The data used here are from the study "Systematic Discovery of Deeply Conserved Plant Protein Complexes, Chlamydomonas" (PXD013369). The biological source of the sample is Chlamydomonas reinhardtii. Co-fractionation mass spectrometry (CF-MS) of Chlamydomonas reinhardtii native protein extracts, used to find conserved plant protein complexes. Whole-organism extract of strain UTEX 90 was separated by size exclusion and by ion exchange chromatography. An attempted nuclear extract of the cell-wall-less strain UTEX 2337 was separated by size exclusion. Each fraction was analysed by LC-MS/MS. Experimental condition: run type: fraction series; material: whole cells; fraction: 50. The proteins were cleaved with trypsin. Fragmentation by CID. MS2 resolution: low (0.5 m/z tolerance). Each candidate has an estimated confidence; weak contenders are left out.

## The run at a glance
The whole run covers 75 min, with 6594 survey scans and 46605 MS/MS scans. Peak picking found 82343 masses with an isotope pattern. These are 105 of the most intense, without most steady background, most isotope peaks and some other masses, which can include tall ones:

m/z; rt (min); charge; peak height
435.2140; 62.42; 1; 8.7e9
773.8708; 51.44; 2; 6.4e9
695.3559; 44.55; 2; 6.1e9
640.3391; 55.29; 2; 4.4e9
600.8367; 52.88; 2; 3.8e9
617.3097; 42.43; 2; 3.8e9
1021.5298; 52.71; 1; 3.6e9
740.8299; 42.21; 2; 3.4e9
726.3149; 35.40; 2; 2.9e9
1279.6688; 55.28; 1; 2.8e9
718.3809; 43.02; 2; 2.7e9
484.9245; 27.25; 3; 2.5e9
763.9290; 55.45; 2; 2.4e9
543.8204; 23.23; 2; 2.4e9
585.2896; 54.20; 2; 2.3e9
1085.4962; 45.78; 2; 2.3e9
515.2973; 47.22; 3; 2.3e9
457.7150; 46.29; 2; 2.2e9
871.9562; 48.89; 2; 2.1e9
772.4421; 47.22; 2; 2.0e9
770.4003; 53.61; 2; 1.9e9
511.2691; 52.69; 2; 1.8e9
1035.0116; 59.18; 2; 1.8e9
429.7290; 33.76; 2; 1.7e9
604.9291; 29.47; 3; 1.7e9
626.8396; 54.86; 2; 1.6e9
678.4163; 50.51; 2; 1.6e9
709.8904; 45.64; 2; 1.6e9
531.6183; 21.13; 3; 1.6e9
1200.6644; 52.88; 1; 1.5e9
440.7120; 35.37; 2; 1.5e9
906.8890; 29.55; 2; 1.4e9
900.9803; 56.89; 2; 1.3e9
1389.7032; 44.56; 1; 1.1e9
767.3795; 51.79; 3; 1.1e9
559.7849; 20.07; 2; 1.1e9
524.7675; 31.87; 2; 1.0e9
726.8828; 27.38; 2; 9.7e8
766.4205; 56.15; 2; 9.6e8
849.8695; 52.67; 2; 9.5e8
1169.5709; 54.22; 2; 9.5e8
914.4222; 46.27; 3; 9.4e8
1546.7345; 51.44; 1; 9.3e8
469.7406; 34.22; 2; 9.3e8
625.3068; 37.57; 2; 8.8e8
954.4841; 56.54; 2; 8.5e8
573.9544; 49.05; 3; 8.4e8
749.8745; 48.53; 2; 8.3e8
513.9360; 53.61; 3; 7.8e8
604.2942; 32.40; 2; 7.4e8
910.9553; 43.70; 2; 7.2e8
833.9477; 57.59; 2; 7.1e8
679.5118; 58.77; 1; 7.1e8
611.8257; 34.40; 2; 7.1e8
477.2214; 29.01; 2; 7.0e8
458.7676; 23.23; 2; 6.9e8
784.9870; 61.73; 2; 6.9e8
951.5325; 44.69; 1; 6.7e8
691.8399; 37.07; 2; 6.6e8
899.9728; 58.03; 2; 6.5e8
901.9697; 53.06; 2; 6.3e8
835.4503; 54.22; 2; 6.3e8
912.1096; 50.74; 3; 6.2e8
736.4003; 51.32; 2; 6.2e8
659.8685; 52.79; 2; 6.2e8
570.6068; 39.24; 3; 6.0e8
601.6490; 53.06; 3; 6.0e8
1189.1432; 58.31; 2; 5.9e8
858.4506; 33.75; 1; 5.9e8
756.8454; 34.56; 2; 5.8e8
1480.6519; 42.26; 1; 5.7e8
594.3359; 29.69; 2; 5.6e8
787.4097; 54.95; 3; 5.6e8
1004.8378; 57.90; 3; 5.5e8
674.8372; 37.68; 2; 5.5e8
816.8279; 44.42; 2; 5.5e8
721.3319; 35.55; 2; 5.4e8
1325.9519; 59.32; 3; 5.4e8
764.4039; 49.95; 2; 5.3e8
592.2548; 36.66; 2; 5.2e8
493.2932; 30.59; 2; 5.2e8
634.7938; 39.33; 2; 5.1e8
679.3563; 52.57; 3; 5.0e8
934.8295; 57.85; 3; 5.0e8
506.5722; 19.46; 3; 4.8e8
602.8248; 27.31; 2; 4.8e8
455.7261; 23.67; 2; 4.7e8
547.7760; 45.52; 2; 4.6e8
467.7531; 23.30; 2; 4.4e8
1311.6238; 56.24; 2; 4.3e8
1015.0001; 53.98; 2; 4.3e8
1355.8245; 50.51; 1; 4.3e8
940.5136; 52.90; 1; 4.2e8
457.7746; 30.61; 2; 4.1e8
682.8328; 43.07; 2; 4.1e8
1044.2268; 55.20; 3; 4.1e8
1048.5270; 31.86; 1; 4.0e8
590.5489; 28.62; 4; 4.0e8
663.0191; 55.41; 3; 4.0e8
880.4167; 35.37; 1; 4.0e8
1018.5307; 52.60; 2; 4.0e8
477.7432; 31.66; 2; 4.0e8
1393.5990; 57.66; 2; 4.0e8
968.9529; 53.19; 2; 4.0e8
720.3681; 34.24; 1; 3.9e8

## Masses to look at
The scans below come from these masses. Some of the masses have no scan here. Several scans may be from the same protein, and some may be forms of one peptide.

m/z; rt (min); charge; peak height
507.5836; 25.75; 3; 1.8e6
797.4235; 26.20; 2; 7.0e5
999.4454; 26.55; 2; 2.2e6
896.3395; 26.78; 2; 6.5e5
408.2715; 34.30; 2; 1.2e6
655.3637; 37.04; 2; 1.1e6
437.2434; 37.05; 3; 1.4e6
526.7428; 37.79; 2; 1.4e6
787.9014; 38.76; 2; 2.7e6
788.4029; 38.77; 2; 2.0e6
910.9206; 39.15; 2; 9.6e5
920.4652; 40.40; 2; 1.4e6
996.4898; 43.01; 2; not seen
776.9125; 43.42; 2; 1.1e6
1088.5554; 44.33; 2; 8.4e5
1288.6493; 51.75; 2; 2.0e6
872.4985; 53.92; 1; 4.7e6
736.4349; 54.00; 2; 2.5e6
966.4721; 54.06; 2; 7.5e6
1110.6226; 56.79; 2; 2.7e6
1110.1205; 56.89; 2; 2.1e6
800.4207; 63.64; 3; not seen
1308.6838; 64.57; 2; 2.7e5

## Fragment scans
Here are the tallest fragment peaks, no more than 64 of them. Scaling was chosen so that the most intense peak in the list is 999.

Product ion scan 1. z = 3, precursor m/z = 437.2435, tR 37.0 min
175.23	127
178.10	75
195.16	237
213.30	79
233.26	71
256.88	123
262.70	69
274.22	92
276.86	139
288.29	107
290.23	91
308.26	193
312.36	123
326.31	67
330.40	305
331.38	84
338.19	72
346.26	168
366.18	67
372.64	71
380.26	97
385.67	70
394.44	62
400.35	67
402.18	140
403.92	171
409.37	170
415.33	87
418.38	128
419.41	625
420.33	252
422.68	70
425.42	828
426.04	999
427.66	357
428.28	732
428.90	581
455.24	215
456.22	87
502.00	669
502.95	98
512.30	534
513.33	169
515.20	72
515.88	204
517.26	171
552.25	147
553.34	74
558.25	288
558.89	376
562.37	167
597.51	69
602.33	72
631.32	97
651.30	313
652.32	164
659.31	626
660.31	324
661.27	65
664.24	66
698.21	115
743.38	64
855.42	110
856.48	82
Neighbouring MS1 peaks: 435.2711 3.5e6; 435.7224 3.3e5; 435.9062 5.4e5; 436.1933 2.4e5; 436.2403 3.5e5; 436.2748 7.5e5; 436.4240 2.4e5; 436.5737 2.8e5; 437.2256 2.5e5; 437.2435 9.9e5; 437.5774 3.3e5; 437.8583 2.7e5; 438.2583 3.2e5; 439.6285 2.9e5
Matches:
#1 GHLFPVFSHIR (99%)
From: Malic enzyme (CHLRE_14g629700v5, A0A2K3CYK2)
Fragment annotation: {"175.23": "y1 +R", "288.29": "y2 +I", "425.42": "y3 +H", "213.30": "y3(2+)", "512.30": "y4 +S", "256.88": "y4(2+)", "659.31": "y5 +F", "330.40": "y5(2+)", "855.42": "y7 +PV", "428.28": "y7(2+)", "502.00": "y8(2+) +F", "558.25": "y9(2+) +L", "418.38": "y10(3+) +H", "195.16": "b2 +GH", "308.26": "b3 +L", "455.24": "b4 +F", "552.25": "b5 +P", "276.86": "b5(2+)", "651.30": "b6 +V", "326.31": "b6(2+)", "290.23": "b3-18", "456.22": "b4 isotope", "513.33": "y4 isotope", "652.32": "b6 isotope", "660.31": "y5 isotope"}

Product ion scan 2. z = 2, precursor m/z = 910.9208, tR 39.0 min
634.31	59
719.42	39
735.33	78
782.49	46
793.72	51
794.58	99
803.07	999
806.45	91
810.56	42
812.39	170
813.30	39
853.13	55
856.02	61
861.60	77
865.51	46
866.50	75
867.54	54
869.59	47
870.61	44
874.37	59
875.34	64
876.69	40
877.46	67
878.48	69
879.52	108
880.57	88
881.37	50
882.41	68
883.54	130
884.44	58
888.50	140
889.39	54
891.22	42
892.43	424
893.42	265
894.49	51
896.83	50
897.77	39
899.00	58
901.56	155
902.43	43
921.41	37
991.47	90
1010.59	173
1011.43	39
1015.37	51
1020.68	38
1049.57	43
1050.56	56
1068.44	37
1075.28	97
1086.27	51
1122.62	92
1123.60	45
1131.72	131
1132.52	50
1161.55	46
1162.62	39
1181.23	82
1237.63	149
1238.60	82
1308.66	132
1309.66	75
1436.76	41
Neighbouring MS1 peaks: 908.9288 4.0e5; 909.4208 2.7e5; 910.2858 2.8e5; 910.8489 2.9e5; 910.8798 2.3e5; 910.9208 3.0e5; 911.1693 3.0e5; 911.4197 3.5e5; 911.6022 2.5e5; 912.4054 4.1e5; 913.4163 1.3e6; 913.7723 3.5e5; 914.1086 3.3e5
Matches:
#1 DTPAQADMNAATSEASIK (99%)
From: Malic enzyme (CHLRE_14g629700v5, A0A2K3CYK2)
Fragment annotation: {"634.31": "y6", "735.33": "y7 +T", "806.45": "y8 +A", "877.46": "y9 +A", "991.47": "y10 +N", "1122.62": "y11 +M", "1237.63": "y12 +D", "1308.66": "y13 +A", "1436.76": "y14 +Q", "803.07": "y16(2+) +PA", "1015.37": "b10", "812.39": "b8-18", "1068.44": "b11-18", "1123.60": "y11 isotope", "1238.60": "y12 isotope", "1309.66": "y13 isotope"}

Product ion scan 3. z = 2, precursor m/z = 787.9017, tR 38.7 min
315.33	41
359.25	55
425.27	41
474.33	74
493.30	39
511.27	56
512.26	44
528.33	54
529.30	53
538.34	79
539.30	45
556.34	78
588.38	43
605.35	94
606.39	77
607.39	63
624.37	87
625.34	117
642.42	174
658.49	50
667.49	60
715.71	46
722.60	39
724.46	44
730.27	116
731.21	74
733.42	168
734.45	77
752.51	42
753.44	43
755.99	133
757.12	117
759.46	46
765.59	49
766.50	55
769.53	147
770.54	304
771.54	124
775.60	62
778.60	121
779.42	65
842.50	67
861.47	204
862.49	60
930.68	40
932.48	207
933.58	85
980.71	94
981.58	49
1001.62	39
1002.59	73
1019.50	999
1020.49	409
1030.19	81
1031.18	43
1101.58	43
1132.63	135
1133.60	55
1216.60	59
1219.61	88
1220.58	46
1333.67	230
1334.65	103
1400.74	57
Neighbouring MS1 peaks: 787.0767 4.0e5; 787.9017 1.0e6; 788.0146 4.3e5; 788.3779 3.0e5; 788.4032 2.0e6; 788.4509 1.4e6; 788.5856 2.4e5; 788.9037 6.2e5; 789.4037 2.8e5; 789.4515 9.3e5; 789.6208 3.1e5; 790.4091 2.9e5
Matches:
#1 LQNSISAQQMDALR (99%)
From: amino-acid N-acetyltransferase (CHLRE_02g144800v5, A8J0U5)
Fragment annotation: {"359.25": "y3 +ALR", "474.33": "y4 +D", "605.35": "y5 +M", "733.42": "y6 +Q", "861.47": "y7 +Q", "932.48": "y8 +A", "1019.50": "y9 +S", "1132.63": "y10 +I", "1219.61": "y11 +S", "1333.67": "y12 +N", "667.49": "y12(2+)", "556.34": "b5", "842.50": "b8 +SAQ", "1101.58": "b10 +QM", "1216.60": "b11 +D", "1400.74": "b13 +AL", "588.38": "y5-17", "1002.59": "y9-17", "425.27": "b4-18", "538.34": "b5-18", "625.34": "b6-18", "528.33": "a5", "734.45": "y6 isotope", "862.49": "y7 isotope", "933.58": "y8 isotope", "1020.49": "y9 isotope", "1133.60": "y10 isotope", "1220.58": "y11 isotope", "1334.65": "y12 isotope"}

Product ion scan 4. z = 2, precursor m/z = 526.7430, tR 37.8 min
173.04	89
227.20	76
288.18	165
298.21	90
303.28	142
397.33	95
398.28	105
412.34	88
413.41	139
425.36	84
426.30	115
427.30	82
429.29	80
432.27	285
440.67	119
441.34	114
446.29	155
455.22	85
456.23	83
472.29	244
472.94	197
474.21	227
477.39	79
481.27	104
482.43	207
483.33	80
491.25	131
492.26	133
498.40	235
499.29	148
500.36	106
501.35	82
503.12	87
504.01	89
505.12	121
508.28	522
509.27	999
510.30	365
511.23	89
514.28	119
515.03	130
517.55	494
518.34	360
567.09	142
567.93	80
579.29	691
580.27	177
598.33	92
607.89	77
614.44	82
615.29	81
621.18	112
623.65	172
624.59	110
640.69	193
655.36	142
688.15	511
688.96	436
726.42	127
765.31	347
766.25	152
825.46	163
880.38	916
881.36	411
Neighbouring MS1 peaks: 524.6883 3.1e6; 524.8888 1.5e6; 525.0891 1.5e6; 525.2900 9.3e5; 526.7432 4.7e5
Matches:
#1 TADWFEQR (99%)
From: amino-acid N-acetyltransferase (CHLRE_02g144800v5, A8J0U5)
Fragment annotation: {"303.28": "y2 +QR", "432.27": "y3 +E", "579.29": "y4 +F", "765.31": "y5 +W", "880.38": "y6 +D", "440.67": "y6(2+)", "173.04": "b2 +TA", "288.18": "b3 +D", "474.21": "b4 +W", "621.18": "b5 +F", "517.55": "parent-18(2+)", "580.27": "y4 isotope", "766.25": "y5 isotope", "881.36": "y6 isotope"}

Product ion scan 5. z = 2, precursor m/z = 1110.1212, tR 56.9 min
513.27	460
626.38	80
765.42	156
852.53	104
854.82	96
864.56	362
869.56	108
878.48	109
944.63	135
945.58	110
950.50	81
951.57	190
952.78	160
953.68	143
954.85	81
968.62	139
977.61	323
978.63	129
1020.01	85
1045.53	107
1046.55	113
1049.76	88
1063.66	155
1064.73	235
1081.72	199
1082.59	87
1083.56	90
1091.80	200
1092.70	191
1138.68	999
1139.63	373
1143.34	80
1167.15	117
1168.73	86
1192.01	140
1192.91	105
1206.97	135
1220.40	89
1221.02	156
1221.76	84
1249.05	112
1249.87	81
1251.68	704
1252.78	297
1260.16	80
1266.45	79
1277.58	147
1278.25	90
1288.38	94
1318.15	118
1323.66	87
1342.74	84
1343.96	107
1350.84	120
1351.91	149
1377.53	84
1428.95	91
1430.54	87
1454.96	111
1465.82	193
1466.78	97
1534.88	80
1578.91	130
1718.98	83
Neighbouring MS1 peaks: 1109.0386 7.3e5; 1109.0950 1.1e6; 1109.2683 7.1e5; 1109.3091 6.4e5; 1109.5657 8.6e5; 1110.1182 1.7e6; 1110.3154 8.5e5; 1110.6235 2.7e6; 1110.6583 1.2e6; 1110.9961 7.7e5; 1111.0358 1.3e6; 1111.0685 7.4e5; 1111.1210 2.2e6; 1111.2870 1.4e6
Matches:
#1 VLVNNTLDVLPYIYTPTVGK (90%)
From: Malic enzyme (CHLRE_14g629700v5, A0A2K3CYK2)
Fragment annotation: {"765.42": "y7", "878.48": "y8 +I", "1138.68": "y10 +PY", "1251.68": "y11 +L", "626.38": "y11(2+)", "1350.84": "y12 +V", "1465.82": "y13 +D", "1578.91": "y14 +L", "869.56": "b8", "968.62": "b9 +V", "1081.72": "b10 +L", "1454.96": "b13 +PYI", "1718.98": "b15 +YT", "852.53": "b8-17", "950.50": "b9-18", "951.57": "b9-17", "1063.66": "b10-18", "1064.73": "b10-17", "1082.59": "b10 isotope", "1139.63": "y10 isotope", "1252.78": "y11 isotope", "1466.78": "y13 isotope"}

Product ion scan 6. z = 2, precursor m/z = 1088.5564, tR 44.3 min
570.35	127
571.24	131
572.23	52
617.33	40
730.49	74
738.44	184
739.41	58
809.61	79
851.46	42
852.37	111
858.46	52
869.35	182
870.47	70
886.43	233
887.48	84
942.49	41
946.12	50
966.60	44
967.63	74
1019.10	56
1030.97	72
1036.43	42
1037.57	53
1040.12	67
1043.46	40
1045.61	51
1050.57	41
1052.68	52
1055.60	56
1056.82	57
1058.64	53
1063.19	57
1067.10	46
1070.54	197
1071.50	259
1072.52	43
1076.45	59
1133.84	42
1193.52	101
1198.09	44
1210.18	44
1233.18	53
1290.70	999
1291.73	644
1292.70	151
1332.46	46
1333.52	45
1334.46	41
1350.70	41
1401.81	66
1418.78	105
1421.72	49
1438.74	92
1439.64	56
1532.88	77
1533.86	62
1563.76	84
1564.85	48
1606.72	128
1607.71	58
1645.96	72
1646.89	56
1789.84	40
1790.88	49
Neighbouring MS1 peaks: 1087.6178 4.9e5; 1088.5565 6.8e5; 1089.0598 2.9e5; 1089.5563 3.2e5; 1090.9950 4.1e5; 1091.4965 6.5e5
Matches:
#1 MDNGILNQPPESAAPAPGAVVK (90%)
From: Uncharacterized protein (CHLRE_12g561500v5, A8JHN0)
Fragment annotation: {"570.35": "y6", "738.44": "y8 +PA", "809.61": "y9 +A", "967.63": "y11 +SA", "1193.52": "y13 +PE", "1290.70": "y14 +P", "1418.78": "y15 +Q", "1532.88": "y16 +N", "1645.96": "y17 +L", "886.43": "b8", "1438.74": "b14", "1606.72": "b16 +PA", "1401.81": "y15-17", "869.35": "b8-17", "966.60": "b9-17", "1350.70": "b13-17", "1421.72": "b14-17", "730.49": "a7", "858.46": "a8", "1052.68": "a10", "739.41": "y8 isotope", "870.47": "b8-17 isotope", "887.48": "b8 isotope", "1291.73": "y14 isotope", "1439.64": "b14 isotope", "1533.86": "y16 isotope", "1607.71": "b16 isotope", "1646.89": "y17 isotope"}

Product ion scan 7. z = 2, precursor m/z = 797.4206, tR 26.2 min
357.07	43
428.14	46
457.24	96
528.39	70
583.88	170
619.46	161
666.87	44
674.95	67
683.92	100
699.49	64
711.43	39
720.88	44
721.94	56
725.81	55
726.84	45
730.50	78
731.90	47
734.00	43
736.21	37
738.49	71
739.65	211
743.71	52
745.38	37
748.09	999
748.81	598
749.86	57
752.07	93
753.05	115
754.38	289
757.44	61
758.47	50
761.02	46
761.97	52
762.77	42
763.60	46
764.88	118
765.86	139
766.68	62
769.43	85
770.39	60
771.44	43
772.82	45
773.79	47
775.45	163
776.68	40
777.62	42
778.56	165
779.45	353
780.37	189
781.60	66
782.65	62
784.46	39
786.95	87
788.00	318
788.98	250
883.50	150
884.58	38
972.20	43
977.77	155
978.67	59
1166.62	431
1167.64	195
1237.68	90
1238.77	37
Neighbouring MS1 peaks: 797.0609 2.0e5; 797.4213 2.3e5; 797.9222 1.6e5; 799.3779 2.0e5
Matches:
#1 NLEAPADNLQAPGKR (99%)
From: amino-acid N-acetyltransferase (CHLRE_02g144800v5, A8J0U5)
Fragment annotation: {"457.24": "y4", "528.39": "y5 +A", "769.43": "y7 +LQ", "883.50": "y8 +N", "1166.62": "y11 +PAD", "583.88": "y11(2+)", "1237.68": "y12 +A", "619.46": "y12(2+)", "683.92": "y13(2+) +E", "357.07": "b3 +NLE", "428.14": "b4 +A", "711.43": "b7 +PAD", "788.00": "parent-18(2+)", "884.58": "y8 isotope", "1167.64": "y11 isotope", "1238.77": "y12 isotope"}

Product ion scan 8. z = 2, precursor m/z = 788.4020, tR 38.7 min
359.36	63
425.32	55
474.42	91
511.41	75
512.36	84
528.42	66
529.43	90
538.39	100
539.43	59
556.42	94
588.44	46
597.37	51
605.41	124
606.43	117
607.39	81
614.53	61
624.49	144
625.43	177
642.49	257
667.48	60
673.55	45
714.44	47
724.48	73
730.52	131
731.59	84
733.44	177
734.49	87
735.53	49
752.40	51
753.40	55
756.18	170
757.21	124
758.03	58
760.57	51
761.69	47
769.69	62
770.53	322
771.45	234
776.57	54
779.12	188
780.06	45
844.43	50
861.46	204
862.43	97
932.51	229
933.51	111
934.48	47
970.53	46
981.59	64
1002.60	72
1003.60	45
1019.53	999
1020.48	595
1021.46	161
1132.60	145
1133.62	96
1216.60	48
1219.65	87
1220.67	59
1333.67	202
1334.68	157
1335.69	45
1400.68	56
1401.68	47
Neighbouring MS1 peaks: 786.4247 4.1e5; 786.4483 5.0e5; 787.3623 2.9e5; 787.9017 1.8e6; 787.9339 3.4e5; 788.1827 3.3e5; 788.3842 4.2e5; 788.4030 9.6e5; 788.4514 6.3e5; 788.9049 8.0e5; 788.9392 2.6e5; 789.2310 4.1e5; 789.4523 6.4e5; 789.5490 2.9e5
Matches:
#1 LQNSISAQQMDALR at M+1 (99%)
From: amino-acid N-acetyltransferase (CHLRE_02g144800v5, A8J0U5)
Fragment annotation: {"359.36": "y3 +ALR", "474.42": "y4 +D", "605.41": "y5 +M", "733.44": "y6 +Q", "861.46": "y7 +Q", "932.51": "y8 +A", "1019.53": "y9 +S", "1132.60": "y10 +I", "1219.65": "y11 +S", "1333.67": "y12 +N", "667.48": "y12(2+)", "556.42": "b5", "714.44": "b7 +SA", "970.53": "b9 +QQ", "1216.60": "b11 +MD", "1400.68": "b13 +AL", "844.43": "y7-17", "1002.60": "y9-17", "425.32": "b4-18", "538.39": "b5-18", "625.43": "b6-18", "528.42": "a5", "779.12": "parent-18(2+)", "734.49": "y6 isotope", "862.43": "y7 isotope", "933.51": "y8 isotope", "1003.60": "y9-17 isotope", "1020.48": "y9 isotope", "1133.62": "y10 isotope", "1220.67": "y11 isotope", "1334.68": "y12 isotope", "1401.68": "b13 isotope"}

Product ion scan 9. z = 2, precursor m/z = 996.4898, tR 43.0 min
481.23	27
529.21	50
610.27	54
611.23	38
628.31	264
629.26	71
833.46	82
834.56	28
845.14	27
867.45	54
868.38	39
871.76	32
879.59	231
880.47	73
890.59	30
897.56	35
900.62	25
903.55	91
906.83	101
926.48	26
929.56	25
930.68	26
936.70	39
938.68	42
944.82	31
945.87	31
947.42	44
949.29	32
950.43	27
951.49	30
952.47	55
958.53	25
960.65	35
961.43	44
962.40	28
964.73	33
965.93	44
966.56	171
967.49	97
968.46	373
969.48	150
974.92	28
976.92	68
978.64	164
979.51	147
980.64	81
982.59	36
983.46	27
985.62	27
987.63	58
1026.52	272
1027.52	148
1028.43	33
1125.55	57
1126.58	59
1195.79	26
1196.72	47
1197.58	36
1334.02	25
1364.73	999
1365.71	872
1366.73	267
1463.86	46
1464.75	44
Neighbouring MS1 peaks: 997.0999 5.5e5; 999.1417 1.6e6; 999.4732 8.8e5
Matches:
#1 AEEQAVPAAVPQAADAYYK (90%)
From: Uncharacterized protein (CHLRE_09g400050v5, A0A2K3DCX4)
Fragment annotation: {"929.56": "y8", "1026.52": "y9 +P", "1125.55": "y10 +V", "1196.72": "y11 +A", "1364.73": "y13 +PA", "1463.86": "y14 +V", "529.21": "b5", "628.31": "b6 +V", "867.45": "b9 +PAA", "966.56": "b10 +V", "610.27": "b6-18", "987.63": "parent-18(2+)", "629.26": "b6 isotope", "967.49": "b10 isotope", "1027.52": "y9 isotope", "1197.58": "y11 isotope", "1365.71": "y13 isotope", "1464.75": "y14 isotope"}

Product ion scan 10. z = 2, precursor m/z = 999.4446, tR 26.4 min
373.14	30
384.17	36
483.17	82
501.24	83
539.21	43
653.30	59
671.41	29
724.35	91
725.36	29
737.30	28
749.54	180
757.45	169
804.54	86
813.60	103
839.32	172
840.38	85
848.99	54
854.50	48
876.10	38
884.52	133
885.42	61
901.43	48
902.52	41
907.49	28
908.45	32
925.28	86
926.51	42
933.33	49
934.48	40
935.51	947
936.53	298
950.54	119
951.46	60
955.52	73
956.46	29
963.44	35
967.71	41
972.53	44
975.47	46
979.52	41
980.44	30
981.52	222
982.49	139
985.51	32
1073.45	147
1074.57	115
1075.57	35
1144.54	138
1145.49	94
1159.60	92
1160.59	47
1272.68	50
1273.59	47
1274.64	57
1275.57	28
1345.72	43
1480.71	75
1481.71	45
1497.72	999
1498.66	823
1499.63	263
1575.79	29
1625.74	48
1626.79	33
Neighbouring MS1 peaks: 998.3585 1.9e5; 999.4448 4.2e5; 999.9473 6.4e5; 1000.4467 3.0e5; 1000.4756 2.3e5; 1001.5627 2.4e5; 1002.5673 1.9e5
Matches:
#1 TEAAQPQQAAYDANDYNK (99%)
From: Uncharacterized protein (CHLRE_09g400050v5, A0A2K3DCX4)
Fragment annotation: {"539.21": "y4", "653.30": "y5 +N", "724.35": "y6 +A", "839.32": "y7 +D", "1073.45": "y9 +AY", "1144.54": "y10 +A", "1272.68": "y11 +Q", "1497.72": "y13 +PQ", "749.54": "y13(2+)", "1625.74": "y14 +Q", "813.60": "y14(2+)", "848.99": "y15(2+) +A", "884.52": "y16(2+) +A", "373.14": "b4", "501.24": "b5 +Q", "854.50": "b8 +PQQ", "1159.60": "b11 +AAY", "1274.64": "b12 +D", "1345.72": "b13 +A", "985.51": "y8-17", "1480.71": "y13-17", "804.54": "y14-18(2+)", "483.17": "b5-18", "907.49": "b9-18", "908.45": "b9-17", "979.52": "b10-17", "725.36": "y6 isotope", "840.38": "y7 isotope", "980.44": "b10-17 isotope", "1074.57": "y9 isotope", "1145.49": "y10 isotope", "1160.59": "b11 isotope", "1273.59": "y11 isotope", "1275.57": "b12 isotope", "1481.71": "y13-17 isotope", "1498.66": "y13 isotope", "1626.79": "y14 isotope"}

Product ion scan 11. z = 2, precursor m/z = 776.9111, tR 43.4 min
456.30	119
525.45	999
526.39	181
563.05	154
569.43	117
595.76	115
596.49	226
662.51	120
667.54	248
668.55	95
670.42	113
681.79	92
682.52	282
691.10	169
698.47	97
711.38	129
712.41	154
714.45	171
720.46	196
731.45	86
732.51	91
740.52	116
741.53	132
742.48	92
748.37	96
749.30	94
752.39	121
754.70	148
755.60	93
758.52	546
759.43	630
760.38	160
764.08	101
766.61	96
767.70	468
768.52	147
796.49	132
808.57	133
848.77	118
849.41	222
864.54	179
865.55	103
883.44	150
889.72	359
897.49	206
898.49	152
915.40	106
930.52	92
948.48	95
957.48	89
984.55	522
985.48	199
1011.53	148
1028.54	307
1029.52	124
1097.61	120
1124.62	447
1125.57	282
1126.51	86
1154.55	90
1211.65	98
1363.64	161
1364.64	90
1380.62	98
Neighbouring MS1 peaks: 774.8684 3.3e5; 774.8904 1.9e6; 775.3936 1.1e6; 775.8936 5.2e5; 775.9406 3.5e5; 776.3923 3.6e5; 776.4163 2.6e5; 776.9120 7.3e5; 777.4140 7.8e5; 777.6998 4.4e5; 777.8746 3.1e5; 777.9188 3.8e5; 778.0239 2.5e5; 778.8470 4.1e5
Matches:
#1 LPMNLSTEAAPPGVR (99%)
From: Malic enzyme (CHLRE_14g629700v5, A0A2K3CYK2)
Fragment annotation: {"525.45": "y5", "596.49": "y6 +A", "667.54": "y7 +A", "796.49": "y8 +E", "897.49": "y9 +T", "984.55": "y10 +S", "1097.61": "y11 +L", "1211.65": "y12 +N", "720.46": "y14(2+) +PM", "456.30": "b4", "569.43": "b5 +L", "957.48": "b9", "1028.54": "b10 +A", "1011.53": "b10-17", "767.70": "parent-18(2+)", "526.39": "y5 isotope", "668.55": "y7 isotope", "898.49": "y9 isotope", "985.48": "y10 isotope", "1029.52": "b10 isotope"}

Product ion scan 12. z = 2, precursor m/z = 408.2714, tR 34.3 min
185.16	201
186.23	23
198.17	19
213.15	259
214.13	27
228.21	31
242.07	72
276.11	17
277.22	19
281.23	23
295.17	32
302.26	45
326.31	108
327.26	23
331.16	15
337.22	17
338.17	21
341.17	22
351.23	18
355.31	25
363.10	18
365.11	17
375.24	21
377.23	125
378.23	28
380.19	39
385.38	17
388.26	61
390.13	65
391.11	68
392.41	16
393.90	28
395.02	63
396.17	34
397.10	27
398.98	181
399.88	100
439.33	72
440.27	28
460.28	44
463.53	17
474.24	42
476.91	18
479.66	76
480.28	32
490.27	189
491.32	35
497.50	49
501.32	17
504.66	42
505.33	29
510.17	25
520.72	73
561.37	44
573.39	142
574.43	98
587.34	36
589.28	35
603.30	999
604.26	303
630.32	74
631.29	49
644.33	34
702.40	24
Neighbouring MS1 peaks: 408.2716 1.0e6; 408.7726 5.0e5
Matches:
#1 LVLLTTR (99%)
From: amino-acid N-acetyltransferase (CHLRE_02g144800v5, A8J0U5)
Fragment annotation: {"377.23": "y3 +TTR", "490.27": "y4 +L", "603.30": "y5 +L", "702.40": "y6 +V", "213.15": "b2 +LV", "326.31": "b3 +L", "439.33": "b4 +L", "185.16": "a2", "378.23": "y3 isotope", "440.27": "b4 isotope", "491.32": "y4 isotope", "604.26": "y5 isotope"}

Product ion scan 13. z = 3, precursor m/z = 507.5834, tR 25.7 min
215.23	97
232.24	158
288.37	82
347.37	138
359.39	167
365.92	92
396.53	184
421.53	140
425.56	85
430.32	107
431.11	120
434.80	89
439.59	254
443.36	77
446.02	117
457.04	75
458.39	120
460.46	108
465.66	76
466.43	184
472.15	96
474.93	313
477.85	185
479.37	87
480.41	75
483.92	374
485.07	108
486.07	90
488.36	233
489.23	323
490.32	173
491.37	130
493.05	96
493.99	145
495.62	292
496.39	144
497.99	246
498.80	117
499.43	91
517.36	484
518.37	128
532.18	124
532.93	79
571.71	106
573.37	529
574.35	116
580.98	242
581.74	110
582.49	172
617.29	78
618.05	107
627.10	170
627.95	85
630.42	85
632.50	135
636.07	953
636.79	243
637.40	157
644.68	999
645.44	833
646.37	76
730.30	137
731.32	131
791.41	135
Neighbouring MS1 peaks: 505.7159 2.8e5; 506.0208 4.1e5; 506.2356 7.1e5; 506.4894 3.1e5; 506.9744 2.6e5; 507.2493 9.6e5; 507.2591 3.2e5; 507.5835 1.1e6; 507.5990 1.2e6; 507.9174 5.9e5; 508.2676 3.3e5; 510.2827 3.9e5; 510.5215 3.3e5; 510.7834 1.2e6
Matches:
#1 AC[Carbamidomethyl]QEYHTLGIATR at M+1 (99%)
From: Malic enzyme (CHLRE_14g629700v5, A0A2K3CYK2)
Fragment annotation: {"347.37": "y3 +ATR", "460.46": "y4 +I", "517.36": "y5 +G", "630.42": "y6 +L", "434.80": "y8(2+) +HT", "580.98": "y10(2+) +EY", "644.68": "y11(2+) +Q", "483.92": "y12(3+) +C[Carbamidomethyl]", "232.24": "b2 +AC[Carbamidomethyl]", "489.23": "b4 +QE", "446.02": "b7(2+) +YHT", "443.36": "y4-17", "472.15": "b4-17", "518.37": "y5 isotope"}

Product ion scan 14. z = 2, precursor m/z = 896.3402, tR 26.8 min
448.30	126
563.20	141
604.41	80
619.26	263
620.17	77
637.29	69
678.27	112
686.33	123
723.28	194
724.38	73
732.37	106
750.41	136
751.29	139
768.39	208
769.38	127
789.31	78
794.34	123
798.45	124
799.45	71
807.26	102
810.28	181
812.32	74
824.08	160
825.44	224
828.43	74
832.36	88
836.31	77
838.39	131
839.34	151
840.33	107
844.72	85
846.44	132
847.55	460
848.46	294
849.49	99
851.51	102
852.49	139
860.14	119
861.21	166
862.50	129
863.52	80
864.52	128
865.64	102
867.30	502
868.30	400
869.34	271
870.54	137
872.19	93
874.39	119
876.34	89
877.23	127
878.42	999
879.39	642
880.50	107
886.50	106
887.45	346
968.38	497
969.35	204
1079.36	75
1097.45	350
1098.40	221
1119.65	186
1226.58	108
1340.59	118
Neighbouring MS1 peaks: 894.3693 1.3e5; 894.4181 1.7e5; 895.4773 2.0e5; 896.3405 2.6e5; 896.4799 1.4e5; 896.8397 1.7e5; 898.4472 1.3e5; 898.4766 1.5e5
Matches:
#1 FGSC[Carbamidomethyl]NEETGSC[Carbamidomethyl]DC[Carbamidomethyl]LR (99%)
From: EGF-like domain-containing protein (CHLRE_12g561101v5, A0A2K3D5H1)
Fragment annotation: {"448.30": "y3 +C[Carbamidomethyl]LR", "563.20": "y4 +D", "723.28": "y5 +C[Carbamidomethyl]", "810.28": "y6 +S", "867.30": "y7 +G", "968.38": "y8 +T", "1097.45": "y9 +E", "1226.58": "y10 +E", "1340.59": "y11 +N", "794.34": "y13(2+) +SC[Carbamidomethyl]", "1079.36": "y9-18", "678.27": "b6-17", "807.26": "b7-17", "887.45": "parent-18(2+)", "724.38": "y5 isotope", "969.35": "y8 isotope", "1098.40": "y9 isotope"}

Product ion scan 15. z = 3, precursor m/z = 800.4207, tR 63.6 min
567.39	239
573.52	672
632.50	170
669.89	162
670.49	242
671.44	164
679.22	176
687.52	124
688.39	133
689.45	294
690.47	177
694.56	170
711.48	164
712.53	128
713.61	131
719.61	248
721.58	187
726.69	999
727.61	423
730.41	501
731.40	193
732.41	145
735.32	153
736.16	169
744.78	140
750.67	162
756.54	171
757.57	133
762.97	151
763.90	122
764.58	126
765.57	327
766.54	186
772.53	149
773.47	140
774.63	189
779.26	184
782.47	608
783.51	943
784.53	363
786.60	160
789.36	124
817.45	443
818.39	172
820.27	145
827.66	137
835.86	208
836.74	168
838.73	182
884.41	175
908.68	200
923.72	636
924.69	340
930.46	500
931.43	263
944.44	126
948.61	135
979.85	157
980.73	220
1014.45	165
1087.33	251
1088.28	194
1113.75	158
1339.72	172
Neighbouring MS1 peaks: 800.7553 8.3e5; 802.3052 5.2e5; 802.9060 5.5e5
Matches:
#1 ILFLGAGEAAAGIATLISYC[Carbamidomethyl]MTR (85%)
#2 anything else (15%)
From: Malic enzyme (CHLRE_14g629700v5, A0A2K3CYK2)
Fragment annotation: {"567.39": "y4", "730.41": "y5 +Y", "817.45": "y6 +S", "930.46": "y7 +I", "764.58": "y14(2+)", "1087.33": "y21(2+)", "679.22": "b15(2+)", "835.86": "b18(2+) +LIS", "726.69": "b16-18(2+)", "731.40": "y5 isotope", "818.39": "y6 isotope", "931.43": "y7 isotope"}

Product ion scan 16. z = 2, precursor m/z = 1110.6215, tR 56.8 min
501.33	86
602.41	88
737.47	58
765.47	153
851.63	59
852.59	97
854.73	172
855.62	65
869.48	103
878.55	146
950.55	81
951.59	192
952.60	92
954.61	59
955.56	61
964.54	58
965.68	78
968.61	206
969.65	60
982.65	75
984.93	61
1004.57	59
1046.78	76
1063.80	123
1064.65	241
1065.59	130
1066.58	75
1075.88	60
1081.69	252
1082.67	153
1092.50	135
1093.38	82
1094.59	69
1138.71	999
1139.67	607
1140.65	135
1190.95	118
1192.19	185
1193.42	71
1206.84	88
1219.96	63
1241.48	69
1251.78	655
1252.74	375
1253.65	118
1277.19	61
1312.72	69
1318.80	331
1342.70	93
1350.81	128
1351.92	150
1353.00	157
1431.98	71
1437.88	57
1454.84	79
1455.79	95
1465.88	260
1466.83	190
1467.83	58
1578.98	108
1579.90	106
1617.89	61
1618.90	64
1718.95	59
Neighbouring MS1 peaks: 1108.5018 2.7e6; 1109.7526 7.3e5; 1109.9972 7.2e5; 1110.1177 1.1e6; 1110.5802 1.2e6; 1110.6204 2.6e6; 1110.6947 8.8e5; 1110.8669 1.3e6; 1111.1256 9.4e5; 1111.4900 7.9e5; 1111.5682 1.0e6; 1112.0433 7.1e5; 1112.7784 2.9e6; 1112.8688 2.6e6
Matches:
#1 VLVNNTLDVLPYIYTPTVGK at M+1 (99%)
From: Malic enzyme (CHLRE_14g629700v5, A0A2K3CYK2)
Fragment annotation: {"501.33": "y5", "602.41": "y6 +T", "765.47": "y7 +Y", "878.55": "y8 +I", "1138.71": "y10 +PY", "1251.78": "y11 +L", "1350.81": "y12 +V", "1465.88": "y13 +D", "1578.98": "y14 +L", "954.61": "y17(2+) +NNT", "869.48": "b8", "968.61": "b9 +V", "1081.69": "b10 +L", "1454.84": "b13 +PYI", "1617.89": "b14 +Y", "1718.95": "b15 +T", "737.47": "b7-17", "851.63": "b8-18", "852.59": "b8-17", "950.55": "b9-18", "951.59": "b9-17", "1064.65": "b10-17", "1437.88": "b13-17", "952.60": "b9-17 isotope", "969.65": "b9 isotope", "1065.59": "b10-17 isotope", "1082.67": "b10 isotope", "1139.67": "y10 isotope", "1252.74": "y11 isotope", "1466.83": "y13 isotope", "1579.90": "y14 isotope", "1618.90": "b14 isotope"}

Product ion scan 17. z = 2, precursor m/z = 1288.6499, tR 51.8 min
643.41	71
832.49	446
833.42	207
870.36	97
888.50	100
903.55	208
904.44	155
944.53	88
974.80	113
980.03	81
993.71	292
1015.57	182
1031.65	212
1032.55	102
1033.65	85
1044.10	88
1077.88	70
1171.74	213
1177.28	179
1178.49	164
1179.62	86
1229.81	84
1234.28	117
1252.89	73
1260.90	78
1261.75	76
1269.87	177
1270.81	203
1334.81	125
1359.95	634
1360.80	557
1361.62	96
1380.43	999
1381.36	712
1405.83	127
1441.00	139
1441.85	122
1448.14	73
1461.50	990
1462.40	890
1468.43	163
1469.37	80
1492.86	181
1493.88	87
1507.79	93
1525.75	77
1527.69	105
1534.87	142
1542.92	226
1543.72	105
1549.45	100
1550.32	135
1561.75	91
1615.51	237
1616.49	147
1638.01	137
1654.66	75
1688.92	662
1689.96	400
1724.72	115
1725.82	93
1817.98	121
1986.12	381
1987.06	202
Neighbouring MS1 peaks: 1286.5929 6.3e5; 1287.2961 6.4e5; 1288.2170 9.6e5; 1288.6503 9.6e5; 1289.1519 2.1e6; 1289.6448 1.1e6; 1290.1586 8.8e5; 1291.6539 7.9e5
Matches:
#1 ATMDATPAEPVSAYGVATSLSPAQLK (99%)
From: amino-acid N-acetyltransferase (CHLRE_02g144800v5, A8J0U5)
Fragment annotation: {"643.41": "y6", "944.53": "y9 +TSL", "1015.57": "y10 +A", "1171.74": "y12 +GV", "1334.81": "y13 +Y", "1492.86": "y15 +SA", "1688.92": "y17 +PV", "1817.98": "y18 +E", "1986.12": "y20 +PA", "993.71": "y20(2+)", "1044.10": "y21(2+) +T", "888.50": "b9", "1561.75": "b16", "870.36": "b9-18", "1405.83": "y14 or b14", "1493.88": "y15 isotope", "1689.96": "y17 isotope", "1987.06": "y20 isotope"}

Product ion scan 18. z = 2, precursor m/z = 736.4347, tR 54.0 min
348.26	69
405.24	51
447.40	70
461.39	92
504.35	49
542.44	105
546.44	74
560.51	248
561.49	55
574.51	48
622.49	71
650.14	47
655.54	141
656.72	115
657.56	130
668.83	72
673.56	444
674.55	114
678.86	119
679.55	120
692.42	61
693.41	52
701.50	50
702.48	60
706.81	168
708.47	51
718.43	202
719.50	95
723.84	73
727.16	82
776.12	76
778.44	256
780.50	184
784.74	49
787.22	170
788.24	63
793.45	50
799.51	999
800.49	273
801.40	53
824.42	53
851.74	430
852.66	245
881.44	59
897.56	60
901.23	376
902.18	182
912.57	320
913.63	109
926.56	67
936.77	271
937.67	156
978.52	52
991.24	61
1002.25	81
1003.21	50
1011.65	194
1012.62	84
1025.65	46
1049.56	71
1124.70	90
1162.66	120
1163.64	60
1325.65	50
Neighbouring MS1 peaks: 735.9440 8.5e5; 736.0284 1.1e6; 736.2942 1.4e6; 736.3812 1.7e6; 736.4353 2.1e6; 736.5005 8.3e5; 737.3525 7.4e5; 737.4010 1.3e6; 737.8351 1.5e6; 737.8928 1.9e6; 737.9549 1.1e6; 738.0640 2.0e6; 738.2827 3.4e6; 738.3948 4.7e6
Matches:
#1 TFVIVIPGVVSANR (99%)
From: amino-acid N-acetyltransferase (CHLRE_02g144800v5, A8J0U5)
Fragment annotation: {"447.40": "y4", "546.44": "y5 +V", "702.48": "y7 +GV", "799.51": "y8 +P", "912.57": "y9 +I", "1011.65": "y10 +V", "1124.70": "y11 +I", "348.26": "b3 +TFV", "461.39": "b4 +I", "560.51": "b5 +V", "673.56": "b6 +I", "926.56": "b9 +PGV", "1025.65": "b10 +V", "542.44": "b5-18", "655.54": "b6-18", "561.49": "b5 isotope", "674.55": "b6 isotope", "800.49": "y8 isotope", "913.63": "y9 isotope", "1012.62": "y10 isotope"}

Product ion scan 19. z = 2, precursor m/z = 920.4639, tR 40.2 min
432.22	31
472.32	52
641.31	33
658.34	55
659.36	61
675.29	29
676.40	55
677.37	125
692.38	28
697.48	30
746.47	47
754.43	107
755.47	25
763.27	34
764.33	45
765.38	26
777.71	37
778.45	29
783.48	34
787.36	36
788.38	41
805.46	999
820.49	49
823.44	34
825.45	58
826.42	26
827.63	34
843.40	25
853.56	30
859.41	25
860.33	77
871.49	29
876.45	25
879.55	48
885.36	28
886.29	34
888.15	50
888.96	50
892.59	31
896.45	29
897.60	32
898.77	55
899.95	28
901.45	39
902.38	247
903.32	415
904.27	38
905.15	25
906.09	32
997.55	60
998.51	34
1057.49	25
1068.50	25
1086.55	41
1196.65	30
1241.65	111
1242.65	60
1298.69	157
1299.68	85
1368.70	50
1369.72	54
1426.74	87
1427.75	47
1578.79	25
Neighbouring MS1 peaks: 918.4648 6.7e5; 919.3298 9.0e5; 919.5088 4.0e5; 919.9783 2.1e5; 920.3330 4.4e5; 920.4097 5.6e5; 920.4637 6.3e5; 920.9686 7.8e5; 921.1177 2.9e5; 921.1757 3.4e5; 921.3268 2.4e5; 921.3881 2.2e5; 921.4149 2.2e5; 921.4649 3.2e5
Matches:
#1 ADVQGAGPFATAGPQPIDK (99%)
From: Malic enzyme (CHLRE_14g629700v5, A0A2K3CYK2)
Fragment annotation: {"472.32": "y4", "697.48": "y6 +PQ", "754.43": "y7 +G", "1241.65": "y12", "1298.69": "y13 +G", "1369.72": "y14 +A", "1426.74": "y15 +G", "843.40": "b9", "1086.55": "b12 +ATA", "1368.70": "b15 +GPQ", "1578.79": "b17 +PI", "896.45": "b10-18", "1068.50": "b12-18", "755.47": "y7 isotope", "1242.65": "y12 isotope", "1299.68": "y13 isotope", "1427.75": "y15 isotope"}

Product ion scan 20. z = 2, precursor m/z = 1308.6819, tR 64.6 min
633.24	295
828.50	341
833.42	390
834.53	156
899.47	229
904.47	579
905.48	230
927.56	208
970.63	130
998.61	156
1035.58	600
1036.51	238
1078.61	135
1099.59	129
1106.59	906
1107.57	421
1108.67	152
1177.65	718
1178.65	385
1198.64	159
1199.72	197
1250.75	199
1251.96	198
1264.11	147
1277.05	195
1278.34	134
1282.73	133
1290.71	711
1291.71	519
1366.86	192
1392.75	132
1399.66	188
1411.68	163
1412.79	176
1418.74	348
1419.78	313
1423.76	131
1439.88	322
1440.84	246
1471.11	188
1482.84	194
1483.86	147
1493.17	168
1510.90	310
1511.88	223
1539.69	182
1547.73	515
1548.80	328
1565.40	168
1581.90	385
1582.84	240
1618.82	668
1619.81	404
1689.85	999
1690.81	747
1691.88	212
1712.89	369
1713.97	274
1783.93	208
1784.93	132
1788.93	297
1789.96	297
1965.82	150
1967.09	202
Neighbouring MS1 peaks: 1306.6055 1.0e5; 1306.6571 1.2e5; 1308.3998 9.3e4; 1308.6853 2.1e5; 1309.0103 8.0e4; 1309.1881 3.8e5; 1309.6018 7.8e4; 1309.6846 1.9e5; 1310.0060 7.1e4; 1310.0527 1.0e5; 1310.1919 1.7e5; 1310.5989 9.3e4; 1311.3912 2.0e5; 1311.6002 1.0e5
Matches:
#1 VPEELFLVAAEQLAAMATVEELSR (99%)
From: Malic enzyme (CHLRE_14g629700v5, A0A2K3CYK2)
Fragment annotation: {"633.24": "y5", "833.42": "y7 +TV", "904.47": "y8 +A", "1035.58": "y9 +M", "1106.59": "y10 +A", "1177.65": "y11 +A", "1290.71": "y12 +L", "1418.74": "y13 +Q", "1547.73": "y14 +E", "1618.82": "y15 +A", "1689.85": "y16 +A", "1788.93": "y17 +V", "828.50": "b7", "927.56": "b8 +V", "998.61": "b9 +A", "1198.64": "b11 +AE", "1439.88": "b13 +QL", "1510.90": "b14 +A", "1581.90": "b15 +A", "1712.89": "b16 +M", "1783.93": "b17 +A", "1967.09": "b19-17", "899.47": "a8", "970.63": "a9", "1482.84": "a14", "834.53": "y7 isotope", "905.48": "y8 isotope", "1036.51": "y9 isotope", "1107.57": "y10 isotope", "1178.65": "y11 isotope", "1291.71": "y12 isotope", "1419.78": "y13 isotope", "1440.84": "b13 isotope", "1511.88": "b14 isotope", "1548.80": "y14 isotope", "1582.84": "b15 isotope", "1619.81": "y15 isotope", "1690.81": "y16 isotope", "1713.97": "b16 isotope", "1784.93": "b17 isotope", "1789.96": "y17 isotope"}

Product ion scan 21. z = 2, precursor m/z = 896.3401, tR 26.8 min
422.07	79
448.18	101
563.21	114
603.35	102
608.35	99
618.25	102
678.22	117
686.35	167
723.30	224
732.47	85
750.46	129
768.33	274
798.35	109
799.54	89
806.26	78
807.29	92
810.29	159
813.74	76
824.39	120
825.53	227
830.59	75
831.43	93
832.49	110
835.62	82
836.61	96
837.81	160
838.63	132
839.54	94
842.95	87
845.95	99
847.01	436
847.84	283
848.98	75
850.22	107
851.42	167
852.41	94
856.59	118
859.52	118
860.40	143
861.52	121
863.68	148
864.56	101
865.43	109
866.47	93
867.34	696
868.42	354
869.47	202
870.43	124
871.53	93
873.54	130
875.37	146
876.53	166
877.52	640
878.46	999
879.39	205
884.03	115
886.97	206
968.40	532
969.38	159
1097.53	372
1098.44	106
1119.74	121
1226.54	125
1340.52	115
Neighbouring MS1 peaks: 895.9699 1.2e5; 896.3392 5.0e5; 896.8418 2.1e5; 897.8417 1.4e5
The same precursor as scan 14 and at about the same time. Recurring here: that scan's y4, y5, y6, y7, y8, y9, y10 and y11.
Matches:
#1 FGSC[Carbamidomethyl]NEETGSC[Carbamidomethyl]DC[Carbamidomethyl]LR (99%)
From: EGF-like domain-containing protein (CHLRE_12g561101v5, A0A2K3D5H1)
Fragment annotation: {"448.18": "y3 +C[Carbamidomethyl]LR", "563.21": "y4 +D", "723.30": "y5 +C[Carbamidomethyl]", "810.29": "y6 +S", "867.34": "y7 +G", "968.40": "y8 +T", "1097.53": "y9 +E", "1226.54": "y10 +E", "1340.52": "y11 +N", "824.39": "b7", "813.74": "y14-18(2+)", "678.22": "b6-17", "806.26": "b7-18", "807.29": "b7-17", "868.42": "y7 isotope", "969.38": "y8 isotope", "1098.44": "y9 isotope"}

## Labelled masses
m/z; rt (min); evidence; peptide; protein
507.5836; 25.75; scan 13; AC[Carbamidomethyl]QEYHTLGIATR at M+1; Malic enzyme (A0A2K3CYK2)
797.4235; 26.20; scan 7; NLEAPADNLQAPGKR; amino-acid N-acetyltransferase (A8J0U5)
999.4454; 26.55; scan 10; TEAAQPQQAAYDANDYNK; Uncharacterized protein (A0A2K3DCX4)
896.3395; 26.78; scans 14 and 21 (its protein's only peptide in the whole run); FGSC[Carbamidomethyl]NEETGSC[Carbamidomethyl]DC[Carbamidomethyl]LR; EGF-like domain-containing protein (A0A2K3D5H1) (rests on one peptide)
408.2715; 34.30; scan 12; LVLLTTR; amino-acid N-acetyltransferase (A8J0U5)
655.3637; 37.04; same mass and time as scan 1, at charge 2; GHLFPVFSHIR; Malic enzyme (A0A2K3CYK2)
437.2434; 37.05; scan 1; GHLFPVFSHIR; Malic enzyme (A0A2K3CYK2)
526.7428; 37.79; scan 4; TADWFEQR; amino-acid N-acetyltransferase (A8J0U5)
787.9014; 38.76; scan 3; LQNSISAQQMDALR; amino-acid N-acetyltransferase (A8J0U5)
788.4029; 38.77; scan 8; LQNSISAQQMDALR at M+1; amino-acid N-acetyltransferase (A8J0U5)
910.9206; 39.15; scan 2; DTPAQADMNAATSEASIK; Malic enzyme (A0A2K3CYK2)
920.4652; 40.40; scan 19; ADVQGAGPFATAGPQPIDK; Malic enzyme (A0A2K3CYK2)
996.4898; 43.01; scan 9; AEEQAVPAAVPQAADAYYK; Uncharacterized protein (A0A2K3DCX4)
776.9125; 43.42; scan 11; LPMNLSTEAAPPGVR; Malic enzyme (A0A2K3CYK2)
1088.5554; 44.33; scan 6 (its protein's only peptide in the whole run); MDNGILNQPPESAAPAPGAVVK; Uncharacterized protein (A8JHN0) (rests on one peptide)
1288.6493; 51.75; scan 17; ATMDATPAEPVSAYGVATSLSPAQLK; amino-acid N-acetyltransferase (A8J0U5)
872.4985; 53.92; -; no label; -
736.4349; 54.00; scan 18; TFVIVIPGVVSANR; amino-acid N-acetyltransferase (A8J0U5)
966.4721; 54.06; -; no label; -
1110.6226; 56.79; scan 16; VLVNNTLDVLPYIYTPTVGK at M+1; Malic enzyme (A0A2K3CYK2)
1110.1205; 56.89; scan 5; VLVNNTLDVLPYIYTPTVGK; Malic enzyme (A0A2K3CYK2)
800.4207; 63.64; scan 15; ILFLGAGEAAAGIATLISYC[Carbamidomethyl]MTR; Malic enzyme (A0A2K3CYK2)
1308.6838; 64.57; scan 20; VPEELFLVAAEQLAAMATVEELSR; Malic enzyme (A0A2K3CYK2)

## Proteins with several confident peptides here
- Scans 1, 2, 5, 11, 13, 15, 16, 19 and 20: 8 peptides of Malic enzyme (CHLRE_14g629700v5, A0A2K3CYK2). These scans cover residues 44-95, 113-145, 321-343 and 499-533 of its 623 residues.
- Scans 3, 4, 7, 8, 12, 17 and 18: 6 peptides of amino-acid N-acetyltransferase (CHLRE_02g144800v5, A8J0U5). These scans cover residues 111-124, 331-370, 546-560 and 594-608 of its 611 residues.
- Scans 9 and 10: 2 peptides of Uncharacterized protein (CHLRE_09g400050v5, A0A2K3DCX4). These scans cover residues 165-201 of its 588 residues.